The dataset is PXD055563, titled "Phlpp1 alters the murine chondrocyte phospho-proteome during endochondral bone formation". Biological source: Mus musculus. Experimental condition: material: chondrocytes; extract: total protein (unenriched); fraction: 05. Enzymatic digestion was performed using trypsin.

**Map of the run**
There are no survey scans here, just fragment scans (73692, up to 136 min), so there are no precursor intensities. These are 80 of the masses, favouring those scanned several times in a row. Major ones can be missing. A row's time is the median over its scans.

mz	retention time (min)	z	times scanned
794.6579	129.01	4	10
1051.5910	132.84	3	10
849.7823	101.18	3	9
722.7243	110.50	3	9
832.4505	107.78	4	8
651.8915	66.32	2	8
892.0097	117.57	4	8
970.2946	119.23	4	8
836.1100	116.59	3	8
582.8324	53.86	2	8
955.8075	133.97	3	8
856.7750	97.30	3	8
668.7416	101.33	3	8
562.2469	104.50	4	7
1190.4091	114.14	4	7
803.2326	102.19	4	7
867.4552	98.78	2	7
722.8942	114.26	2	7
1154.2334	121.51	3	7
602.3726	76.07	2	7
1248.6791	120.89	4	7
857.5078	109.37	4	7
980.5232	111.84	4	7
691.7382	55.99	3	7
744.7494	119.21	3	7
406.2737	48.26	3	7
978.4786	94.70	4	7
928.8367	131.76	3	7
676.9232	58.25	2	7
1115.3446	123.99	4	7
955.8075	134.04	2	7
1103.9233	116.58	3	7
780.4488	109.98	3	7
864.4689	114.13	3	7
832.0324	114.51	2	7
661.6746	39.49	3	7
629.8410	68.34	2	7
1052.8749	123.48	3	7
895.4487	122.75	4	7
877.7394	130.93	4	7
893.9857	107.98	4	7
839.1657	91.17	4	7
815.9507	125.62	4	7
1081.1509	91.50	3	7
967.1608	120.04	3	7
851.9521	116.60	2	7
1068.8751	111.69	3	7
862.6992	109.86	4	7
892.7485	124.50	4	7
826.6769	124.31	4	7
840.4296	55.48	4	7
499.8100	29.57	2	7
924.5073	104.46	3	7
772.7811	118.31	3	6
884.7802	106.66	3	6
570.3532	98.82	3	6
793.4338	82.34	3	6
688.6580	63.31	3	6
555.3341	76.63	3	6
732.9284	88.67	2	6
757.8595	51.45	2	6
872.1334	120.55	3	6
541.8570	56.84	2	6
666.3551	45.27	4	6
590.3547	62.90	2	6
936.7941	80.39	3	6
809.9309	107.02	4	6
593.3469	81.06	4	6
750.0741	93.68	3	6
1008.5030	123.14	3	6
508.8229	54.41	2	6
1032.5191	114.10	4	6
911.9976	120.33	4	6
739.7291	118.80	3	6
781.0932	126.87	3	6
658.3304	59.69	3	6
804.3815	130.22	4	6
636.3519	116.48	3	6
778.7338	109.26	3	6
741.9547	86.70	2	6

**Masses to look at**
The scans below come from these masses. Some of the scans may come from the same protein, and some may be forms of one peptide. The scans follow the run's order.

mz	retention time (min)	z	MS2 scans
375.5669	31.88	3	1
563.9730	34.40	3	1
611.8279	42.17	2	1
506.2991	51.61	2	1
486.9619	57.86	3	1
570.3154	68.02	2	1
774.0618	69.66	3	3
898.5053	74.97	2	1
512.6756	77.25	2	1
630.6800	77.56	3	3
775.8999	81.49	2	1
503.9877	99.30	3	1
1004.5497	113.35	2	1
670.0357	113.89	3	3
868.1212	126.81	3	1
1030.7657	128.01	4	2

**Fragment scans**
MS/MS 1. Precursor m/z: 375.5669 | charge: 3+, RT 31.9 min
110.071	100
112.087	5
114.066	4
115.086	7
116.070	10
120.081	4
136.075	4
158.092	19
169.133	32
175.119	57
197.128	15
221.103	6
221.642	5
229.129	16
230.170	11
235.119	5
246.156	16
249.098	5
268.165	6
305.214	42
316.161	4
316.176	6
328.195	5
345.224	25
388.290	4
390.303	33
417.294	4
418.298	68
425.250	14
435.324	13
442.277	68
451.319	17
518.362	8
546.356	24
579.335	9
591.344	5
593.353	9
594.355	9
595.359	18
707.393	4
Peak assignments: 175.119 = y(1) +R | 246.156 = y(2) +A | 345.224 = y(3) +V | 442.277 = y(4) +P | 221.642 = y(4)²⁺ | 579.335 = y(5) +H | 707.393 = y(6) +Q | 418.298 = b(1) +[+304.2071]-L | 546.356 = b(2) +Q | 158.092 = y(1)-NH3 | 229.129 = y(2)-NH3 | 328.195 = y(3)-NH3 | 425.250 = y(4)-NH3 | 390.303 = a(1) | 518.362 = a(2) | 169.133 = PV-CO internal | 197.128 = PV internal | 235.119 = HP internal | 268.165 = PVA internal | 110.071 = H immonium | 112.087 = R-NH3 immonium | 305.214 = whole tag
Candidate sequences:
* [+304.2071]-LQHPVAR | 0.99
Source protein: Transforming acidic coiled-coil-containing protein 2 (Tacc2, Q9JJG0)

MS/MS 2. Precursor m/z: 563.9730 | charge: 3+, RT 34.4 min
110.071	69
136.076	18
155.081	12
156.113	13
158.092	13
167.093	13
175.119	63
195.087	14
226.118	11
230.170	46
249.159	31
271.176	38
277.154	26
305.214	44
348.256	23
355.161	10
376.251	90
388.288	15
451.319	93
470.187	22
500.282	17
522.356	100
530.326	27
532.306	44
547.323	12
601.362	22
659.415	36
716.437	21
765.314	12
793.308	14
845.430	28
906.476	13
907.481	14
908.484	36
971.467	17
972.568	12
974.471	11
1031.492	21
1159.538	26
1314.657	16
Peak assignments: 451.319 = y(1) +K[+304.2071] | 522.356 = y(2) +A | 659.415 = y(3) +H | 716.437 = y(4) +G | 1314.657 = y(10) | 376.251 = b(1) +[+304.2071]-A | 530.326 = b(3) +PG | 601.362 = b(4) +A | 845.430 = b(6) +ED | 974.471 = b(7) +E | 1031.492 = b(8) +G | 348.256 = a(1) | 155.081 = PG internal | 167.093 = GH-CO internal | 195.087 = GH internal | 226.118 = PGA internal | 355.161 = PGAE internal | 470.187 = PGAED internal | 110.071 = H immonium | 305.214 = whole tag
Candidate sequences:
* [+304.2071]-APGAEDEGHAK[+304.2071] | 0.99
Source protein: WD repeat-containing protein 53 (Wdr53, Q9DB94)

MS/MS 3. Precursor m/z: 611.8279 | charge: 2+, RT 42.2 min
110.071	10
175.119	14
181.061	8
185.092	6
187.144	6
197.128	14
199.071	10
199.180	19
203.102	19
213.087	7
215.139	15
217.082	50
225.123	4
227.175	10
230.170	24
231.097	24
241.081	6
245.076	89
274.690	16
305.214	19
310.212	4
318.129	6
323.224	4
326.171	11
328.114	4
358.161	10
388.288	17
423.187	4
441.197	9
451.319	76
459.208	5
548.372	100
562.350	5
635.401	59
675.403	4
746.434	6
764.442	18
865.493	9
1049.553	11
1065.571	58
Peak assignments: 451.319 = y(1) +K[+304.2071] | 548.372 = y(2) +P | 635.401 = y(3) +S | 764.442 = y(4) +E | 865.493 = y(5) +T | 245.076 = b(2) +DE | 358.161 = b(3) +L | 459.208 = b(4) +T | 746.434 = y(4)-H2O | 441.197 = b(4)-H2O | 217.082 = a(2) | 185.092 = SP internal | 187.144 = LT-CO internal | 197.128 = LT-H2O internal | 203.102 = TE-CO internal | 213.087 = TE-H2O internal | 215.139 = LT internal | 231.097 = TE internal | 318.129 = TES internal | 305.214 = whole tag
Candidate sequences:
* DELTESPK[+304.2071] | 0.99
Source protein: SERPINE1 mRNA-binding protein 1 (Serbp1, Q9CY58)

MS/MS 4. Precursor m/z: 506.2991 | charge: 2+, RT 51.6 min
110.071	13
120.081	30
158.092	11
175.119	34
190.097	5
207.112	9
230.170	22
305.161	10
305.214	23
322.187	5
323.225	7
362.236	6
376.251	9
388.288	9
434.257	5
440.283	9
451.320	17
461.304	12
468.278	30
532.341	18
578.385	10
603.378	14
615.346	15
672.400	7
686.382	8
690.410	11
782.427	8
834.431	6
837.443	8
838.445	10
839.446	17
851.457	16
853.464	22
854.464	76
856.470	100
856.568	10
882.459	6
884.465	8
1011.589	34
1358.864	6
Peak assignments: 175.119 = y(1) +R | 322.187 = y(2) +F | 362.236 = b(1) +[+304.2071]-G | 461.304 = b(2) +V | 532.341 = b(3) +A | 603.378 = b(4) +A | 690.410 = b(5) +S | 158.092 = y(1)-NH3 | 305.161 = y(2)-NH3 | 672.400 = b(5)-H2O | 1011.589 = precursor | 120.081 = F immonium | 305.214 = whole tag
Candidate sequences:
* [+304.2071]-GVAASFR | 0.99
Source protein: Protein O-glucosyltransferase 1 (Poglut1, Q8BYB9)

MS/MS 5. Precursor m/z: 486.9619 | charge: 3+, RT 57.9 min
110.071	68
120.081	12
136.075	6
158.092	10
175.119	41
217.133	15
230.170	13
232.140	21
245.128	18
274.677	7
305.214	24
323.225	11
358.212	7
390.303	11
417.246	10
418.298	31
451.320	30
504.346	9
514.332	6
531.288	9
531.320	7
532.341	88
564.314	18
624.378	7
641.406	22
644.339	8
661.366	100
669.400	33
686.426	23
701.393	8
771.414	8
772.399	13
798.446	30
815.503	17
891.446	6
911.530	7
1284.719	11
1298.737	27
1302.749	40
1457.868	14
Peak assignments: 175.119 = y(1) +R | 232.140 = y(2) +G | 531.288 = y(5) +VAE | 701.393 = y(7) +GI | 798.446 = y(8) +P | 911.530 = y(9) +L | 274.677 = b(2)²⁺ +[+304.2071]-SR | 815.503 = b(5) +LPG | 514.332 = b(7)²⁺ +IV | 158.092 = y(1)-NH3 | 531.320 = b(2)-NH3 | 305.214 = whole tag
Candidate sequences:
* [+304.2071]-SRLPGIVAEGR | 0.99
Source protein: Antithrombin-III (SERPINC1, P41361, Bos taurus), a common contaminant

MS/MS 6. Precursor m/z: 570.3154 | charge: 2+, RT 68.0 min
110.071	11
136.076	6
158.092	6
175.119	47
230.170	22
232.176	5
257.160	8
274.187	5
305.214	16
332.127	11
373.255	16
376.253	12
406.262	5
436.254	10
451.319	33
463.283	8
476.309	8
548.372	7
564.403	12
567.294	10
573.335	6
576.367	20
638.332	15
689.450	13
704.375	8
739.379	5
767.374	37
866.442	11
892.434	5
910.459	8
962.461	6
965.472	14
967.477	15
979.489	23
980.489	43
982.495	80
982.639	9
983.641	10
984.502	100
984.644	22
Peak assignments: 175.119 = y(1) +R | 274.187 = y(2) +V | 373.255 = y(3) +V | 573.335 = y(5) +AE | 704.375 = y(6) +M | 436.254 = b(1) +[+304.2071]-M | 567.294 = b(2) +M | 638.332 = b(3) +A | 767.374 = b(4) +E | 866.442 = b(5) +V | 158.092 = y(1)-NH3 | 257.160 = y(2)-NH3 | 739.379 = a(4) | 332.127 = MAE internal | 305.214 = whole tag
Candidate sequences:
* [+304.2071]-MMAEVVR | 0.99
Source protein: Protein O-glucosyltransferase 1 (Poglut1, Q8BYB9)

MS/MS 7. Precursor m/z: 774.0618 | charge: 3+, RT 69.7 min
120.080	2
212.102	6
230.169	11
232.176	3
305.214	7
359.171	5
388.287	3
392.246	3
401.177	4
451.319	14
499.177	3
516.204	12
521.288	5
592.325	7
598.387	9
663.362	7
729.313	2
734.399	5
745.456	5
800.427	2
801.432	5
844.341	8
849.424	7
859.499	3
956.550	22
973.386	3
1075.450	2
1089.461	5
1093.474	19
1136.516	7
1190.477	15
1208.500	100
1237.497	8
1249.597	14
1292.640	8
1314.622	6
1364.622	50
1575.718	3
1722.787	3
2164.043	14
Peak assignments: 451.319 = y(1) +K[+304.2071] | 598.387 = y(2) +F | 745.456 = y(3) +F | 859.499 = y(4) +N | 956.550 = y(5) +P | 392.246 = b(1) +[+304.2071]-S | 521.288 = b(2) +E | 592.325 = b(3) +A | 663.362 = b(4) +A | 734.399 = b(5) +A | 849.424 = b(6) +D | 1249.597 = b(9) +RED | 1364.622 = b(10) +D | 1575.718 = b(12) +PN | 1722.787 = b(13) +F | 359.171 = PNF internal | 401.177 = DRE internal | 516.204 = DRED internal | 120.080 = F immonium | 305.214 = whole tag
Candidate sequences:
* [+304.2071]-SEAAADREDDPNFFK[+304.2071] | 0.99
Source protein: Glutamate dehydrogenase 1, mitochondrial (Glud1, P26443)

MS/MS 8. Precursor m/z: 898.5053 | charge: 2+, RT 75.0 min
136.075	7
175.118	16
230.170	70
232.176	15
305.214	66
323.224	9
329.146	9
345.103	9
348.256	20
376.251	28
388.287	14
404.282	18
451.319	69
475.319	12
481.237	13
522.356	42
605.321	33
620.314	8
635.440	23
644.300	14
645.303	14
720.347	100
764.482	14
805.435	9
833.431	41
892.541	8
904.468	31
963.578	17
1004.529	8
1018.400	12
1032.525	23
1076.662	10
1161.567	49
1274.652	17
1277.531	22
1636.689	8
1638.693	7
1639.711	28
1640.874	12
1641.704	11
Peak assignments: 451.319 = y(1) +K[+304.2071] | 522.356 = y(2) +A | 635.440 = y(3) +I | 764.482 = y(4) +E | 892.541 = y(5) +Q | 963.578 = y(6) +A | 1076.662 = y(7) +I | 376.251 = b(1) +[+304.2071]-A | 605.321 = b(3) +ND | 720.347 = b(4) +D | 833.431 = b(5) +I | 904.468 = b(6) +A | 1032.525 = b(7) +Q | 1161.567 = b(8) +E | 1274.652 = b(9) +I | 348.256 = a(1) | 805.435 = a(5) | 1004.529 = a(7) | 329.146 = AQE internal | 345.103 = NDD internal | 305.214 = whole tag
Candidate sequences:
* [+304.2071]-ANDDIAQEIAK[+304.2071] | 0.99
Source protein: Protein O-glucosyltransferase 1 (Poglut1, Q8BYB9)

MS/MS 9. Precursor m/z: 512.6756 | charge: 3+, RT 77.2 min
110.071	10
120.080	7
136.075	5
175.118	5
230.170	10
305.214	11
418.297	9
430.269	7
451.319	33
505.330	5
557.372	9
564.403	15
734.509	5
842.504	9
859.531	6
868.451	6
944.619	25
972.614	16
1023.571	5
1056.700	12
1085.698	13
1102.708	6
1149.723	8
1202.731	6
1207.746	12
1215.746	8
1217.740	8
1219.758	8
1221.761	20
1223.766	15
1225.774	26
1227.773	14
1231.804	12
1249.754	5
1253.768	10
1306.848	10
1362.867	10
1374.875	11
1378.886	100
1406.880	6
Peak assignments: 451.319 = y(1) +K[+304.2071] | 564.403 = y(2) +L | 734.509 = y(4) +GI | 859.531 = b(5) | 430.269 = b(5)²⁺ | 972.614 = b(6) +I | 1085.698 = b(7) +L | 557.372 = b(2)-NH3 | 842.504 = b(5)-NH3 | 944.619 = a(6) | 305.214 = whole tag
Candidate sequences:
* [+304.2071]-RIVEGILK[+304.2071] | 0.65
* [+304.2071]-IRGIDIIK[+304.2071] | 0.35
Source protein: Elongin-B (Elob, P62869), if the peptide is right

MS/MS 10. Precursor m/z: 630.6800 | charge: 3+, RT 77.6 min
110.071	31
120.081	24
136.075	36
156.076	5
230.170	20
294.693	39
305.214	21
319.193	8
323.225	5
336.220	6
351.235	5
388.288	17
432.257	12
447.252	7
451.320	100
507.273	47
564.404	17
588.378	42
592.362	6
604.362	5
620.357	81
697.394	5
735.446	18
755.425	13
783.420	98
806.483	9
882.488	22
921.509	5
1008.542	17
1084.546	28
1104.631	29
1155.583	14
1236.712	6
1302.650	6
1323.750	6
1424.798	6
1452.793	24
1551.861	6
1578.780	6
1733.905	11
Peak assignments: 451.320 = y(1) +K[+304.2071] | 588.378 = y(2) +H | 294.693 = y(2)²⁺ | 735.446 = y(3) +F | 806.483 = y(4) +A | 921.509 = y(5) +D | 1008.542 = y(6) +S | 507.273 = b(2) +[+304.2071]-SD | 620.357 = b(3) +L | 783.420 = b(4) +Y | 882.488 = b(5) +V | 1084.546 = b(7) +SD | 1155.583 = b(8) +A | 1302.650 = b(9) +F | 592.362 = a(3) | 755.425 = a(4) | 110.071 = H immonium | 120.081 = F immonium | 136.075 = Y immonium | 305.214 = whole tag
Candidate sequences:
* [+304.2071]-SDLYVSDAFHK[+304.2071] | 0.99
Source protein: Antithrombin-III (SERPINC1, P41361, Bos taurus), a common contaminant

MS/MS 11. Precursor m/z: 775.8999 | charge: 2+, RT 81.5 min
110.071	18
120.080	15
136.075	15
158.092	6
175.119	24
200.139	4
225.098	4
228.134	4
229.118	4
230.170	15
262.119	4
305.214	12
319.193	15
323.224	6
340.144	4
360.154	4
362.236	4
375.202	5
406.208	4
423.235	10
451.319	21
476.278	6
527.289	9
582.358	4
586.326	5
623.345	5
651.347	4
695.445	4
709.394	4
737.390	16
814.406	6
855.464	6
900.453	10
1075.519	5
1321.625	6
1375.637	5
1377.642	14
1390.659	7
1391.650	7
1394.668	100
Peak assignments: 175.119 = y(1) +R | 423.235 = y(3) +FT | 651.347 = y(5) +VE | 814.406 = y(6) +Y | 1075.519 = y(8) +FN | 362.236 = b(1) +[+304.2071]-G | 476.278 = b(2) +N | 623.345 = b(3) +F | 737.390 = b(4) +N | 900.453 = b(5) +Y | 158.092 = y(1)-NH3 | 406.208 = y(3)-NH3 | 709.394 = a(4) | 120.080 = F immonium | 136.075 = Y immonium | 305.214 = whole tag
Candidate sequences:
* [+304.2071]-GNFNYVEFTR | 0.99
Source protein: Myosin regulatory light polypeptide 9 (Myl9, Q9CQ19)

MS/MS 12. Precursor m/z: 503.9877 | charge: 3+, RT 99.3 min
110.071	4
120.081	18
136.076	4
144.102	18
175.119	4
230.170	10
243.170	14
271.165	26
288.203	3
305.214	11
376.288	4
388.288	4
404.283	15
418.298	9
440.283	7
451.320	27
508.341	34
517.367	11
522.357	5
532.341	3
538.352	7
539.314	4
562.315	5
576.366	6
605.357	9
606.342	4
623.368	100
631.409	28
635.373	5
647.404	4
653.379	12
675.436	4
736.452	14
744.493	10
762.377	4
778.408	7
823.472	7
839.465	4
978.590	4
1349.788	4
Peak assignments: 451.320 = y(1) +K[+304.2071] | 538.352 = y(2) +S | 653.379 = y(3) +D | 404.283 = b(1) +[+304.2071]-V | 517.367 = b(2) +I | 631.409 = b(3) +N | 744.493 = b(4) +L | 635.373 = y(3)-H2O | 376.288 = a(1) | 305.214 = whole tag
Candidate sequences:
* [+304.2071]-VINLIDSK[+304.2071] | 0.99
Source protein: Aldehyde dehydrogenase, dimeric NADP-preferring (Aldh3a1, P47739)

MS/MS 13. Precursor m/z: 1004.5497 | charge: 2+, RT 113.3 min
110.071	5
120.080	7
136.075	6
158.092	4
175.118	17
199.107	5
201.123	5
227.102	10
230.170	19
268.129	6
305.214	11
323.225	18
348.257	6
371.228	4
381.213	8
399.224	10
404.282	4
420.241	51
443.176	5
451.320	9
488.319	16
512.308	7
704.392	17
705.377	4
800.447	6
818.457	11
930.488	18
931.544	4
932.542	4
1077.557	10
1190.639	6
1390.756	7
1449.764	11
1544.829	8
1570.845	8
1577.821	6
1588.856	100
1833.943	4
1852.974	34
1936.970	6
Peak assignments: 175.118 = y(1) +R | 488.319 = y(4) +LSI | 704.392 = y(6) +SE | 930.488 = y(8) +PE | 1077.557 = y(9) +F | 1190.639 = y(10) +L | 1390.756 = y(12) +SL | 1588.856 = y(14) +PT | 420.241 = b(1) +[+304.2071]-D | 705.377 = b(4) +PTS | 818.457 = b(5) +L | 931.544 = b(6) +L | 158.092 = y(1)-NH3 | 1570.845 = y(14)-H2O | 800.447 = b(5)-H2O | 199.107 = PT internal | 201.123 = SL internal | 227.102 = PE internal | 399.224 = PTSL internal | 443.176 = PESE internal | 512.308 = PTSLL internal | 120.080 = F immonium | 305.214 = whole tag | 932.542 = b(6) iso1
Candidate sequences:
* [+304.2071]-DPTSLLFPESELSIR | 0.99
Source protein: Zinc transporter ZIP11 (Slc39a11, Q8BWY7)

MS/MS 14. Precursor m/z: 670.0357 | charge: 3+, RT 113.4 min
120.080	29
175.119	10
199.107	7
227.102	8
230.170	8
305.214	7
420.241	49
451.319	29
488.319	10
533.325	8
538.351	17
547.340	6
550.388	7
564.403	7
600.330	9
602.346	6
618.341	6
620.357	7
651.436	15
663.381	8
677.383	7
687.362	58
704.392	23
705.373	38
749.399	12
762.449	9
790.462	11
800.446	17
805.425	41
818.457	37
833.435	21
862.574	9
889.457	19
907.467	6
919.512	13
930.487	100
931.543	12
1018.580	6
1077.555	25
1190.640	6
Same neutral mass as scan 13, at another charge and at about the same time. Shared peaks include that scan's b(5), b(6), y(1), y(4), y(6), y(8), y(9) and y(10).
Peak assignments: 175.119 = y(1) +R | 488.319 = y(4) +LSI | 704.392 = y(6) +SE | 833.435 = y(7) +E | 930.487 = y(8) +P | 1077.555 = y(9) +F | 1190.640 = y(10) +L | 420.241 = b(1) +[+304.2071]-D | 618.341 = b(3) +PT | 705.373 = b(4) +S | 818.457 = b(5) +L | 931.543 = b(6) +L | 600.330 = b(3)-H2O | 687.362 = b(4)-H2O | 800.446 = b(5)-H2O | 677.383 = a(4) | 790.462 = a(5) | 199.107 = PT internal | 227.102 = PE internal | 120.080 = F immonium | 305.214 = whole tag
Candidate sequences:
* [+304.2071]-DPTSLLFPESELSIR | 0.99
Source protein: Zinc transporter ZIP11 (Slc39a11, Q8BWY7)

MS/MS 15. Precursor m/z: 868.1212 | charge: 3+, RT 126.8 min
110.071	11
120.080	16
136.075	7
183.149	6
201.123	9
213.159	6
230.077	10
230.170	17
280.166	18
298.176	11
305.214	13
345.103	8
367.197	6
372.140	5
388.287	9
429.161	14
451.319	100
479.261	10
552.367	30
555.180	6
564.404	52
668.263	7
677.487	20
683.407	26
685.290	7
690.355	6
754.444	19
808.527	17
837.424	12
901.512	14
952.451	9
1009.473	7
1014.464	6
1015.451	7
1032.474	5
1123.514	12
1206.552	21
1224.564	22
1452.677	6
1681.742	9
Peak assignments: 451.319 = y(1) +K[+304.2071] | 552.367 = y(2) +T | 683.407 = y(3) +M | 754.444 = y(4) +A | 901.512 = y(5) +F | 685.290 = b(6) | 1032.474 = b(9) +FLS | 555.180 = b(5)-NH3 | 668.263 = b(6)-NH3 | 1014.464 = b(9)-H2O | 1015.451 = b(9)-NH3 | 201.123 = LS internal | 230.077 = ND internal | 280.166 = LSP-H2O internal | 298.176 = LSP internal | 120.080 = F immonium | 305.214 = whole tag
Candidate sequences:
* NNNDNIFLSPLSISTAFAMTK[+304.2071] | 0.90
Source protein: Antithrombin-III (SERPINC1, P41361, Bos taurus), a common contaminant

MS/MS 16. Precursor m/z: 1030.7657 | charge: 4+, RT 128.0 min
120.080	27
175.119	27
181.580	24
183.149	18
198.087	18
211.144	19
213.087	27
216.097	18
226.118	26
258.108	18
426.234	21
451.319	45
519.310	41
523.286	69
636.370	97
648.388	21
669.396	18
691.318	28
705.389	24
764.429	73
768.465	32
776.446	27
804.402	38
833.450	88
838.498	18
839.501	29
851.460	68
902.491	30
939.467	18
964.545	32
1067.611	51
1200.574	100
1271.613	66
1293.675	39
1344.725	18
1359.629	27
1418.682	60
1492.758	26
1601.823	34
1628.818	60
Peak assignments: 175.119 = y(1) +R | 691.318 = y(5) | 804.402 = y(6) +L | 1200.574 = y(10) | 1271.613 = y(11) +A | 1418.682 = y(12) +F | 1628.818 = y(14) +PL | 523.286 = b(2) +[+304.2071]-SM | 636.370 = b(3) +L | 764.429 = b(4) +Q | 851.460 = b(5) +S | 964.545 = b(6) +L | 1293.675 = b(9) +SQN | 833.450 = b(5)-H2O | 1601.823 = b(12)-NH3 | 183.149 = PL-CO internal | 198.087 = QS-H2O internal | 211.144 = PL internal | 213.087 = PD internal | 216.097 = QS internal | 226.118 = PQ internal | 258.108 = QE internal | 120.080 = F immonium
Candidate sequences:
* [+304.2071]-SMLQSLSQNPDLAAQMMLNNPLFAGNPQLQEQMR | 0.90
Source protein: Ubiquilin-1 (Ubqln1, Q8R317)

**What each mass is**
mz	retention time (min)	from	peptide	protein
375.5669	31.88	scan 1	[+304.2071]-LQHPVAR	Tacc2
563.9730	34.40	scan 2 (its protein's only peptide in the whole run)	[+304.2071]-APGAEDEGHAK[+304.2071]	Wdr53 (rests on one peptide)
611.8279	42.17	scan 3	DELTESPK[+304.2071]	Serbp1
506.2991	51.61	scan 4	[+304.2071]-GVAASFR	Poglut1
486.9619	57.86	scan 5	[+304.2071]-SRLPGIVAEGR	SERPINC1 of Bos taurus, a contaminant
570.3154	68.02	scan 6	[+304.2071]-MMAEVVR	Poglut1
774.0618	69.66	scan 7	[+304.2071]-SEAAADREDDPNFFK[+304.2071]	Glud1
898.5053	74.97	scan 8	[+304.2071]-ANDDIAQEIAK[+304.2071]	Poglut1
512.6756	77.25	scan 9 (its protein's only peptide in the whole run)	[+304.2071]-RIVEGILK[+304.2071] (uncertain)	Elob, if the peptide is right (rests on one peptide)
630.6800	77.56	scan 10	[+304.2071]-SDLYVSDAFHK[+304.2071]	SERPINC1 of Bos taurus, a contaminant
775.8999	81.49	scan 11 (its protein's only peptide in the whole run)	[+304.2071]-GNFNYVEFTR	Myl9 (rests on one peptide)
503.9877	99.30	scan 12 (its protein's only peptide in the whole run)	[+304.2071]-VINLIDSK[+304.2071]	Aldh3a1 (rests on one peptide)
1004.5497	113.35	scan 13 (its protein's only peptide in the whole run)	[+304.2071]-DPTSLLFPESELSIR	Slc39a11 (rests on one peptide)
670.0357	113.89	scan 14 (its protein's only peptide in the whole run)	[+304.2071]-DPTSLLFPESELSIR	Slc39a11 (rests on one peptide)
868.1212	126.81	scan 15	NNNDNIFLSPLSISTAFAMTK[+304.2071]	SERPINC1 of Bos taurus, a contaminant
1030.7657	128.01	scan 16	[+304.2071]-SMLQSLSQNPDLAAQMMLNNPLFAGNPQLQEQMR	Ubqln1

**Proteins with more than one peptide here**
- Scans 4, 6 and 8: 3 peptides of Protein O-glucosyltransferase 1 (Poglut1, Q8BYB9). These scans cover residues 76-82, 273-279 and 330-340 of its 392 residues.
- Scans 5, 10 and 15: 3 peptides of Antithrombin-III (SERPINC1, P41361, Bos taurus), a common contaminant. These scans cover residues 104-124 and 382-403 of its 465 residues.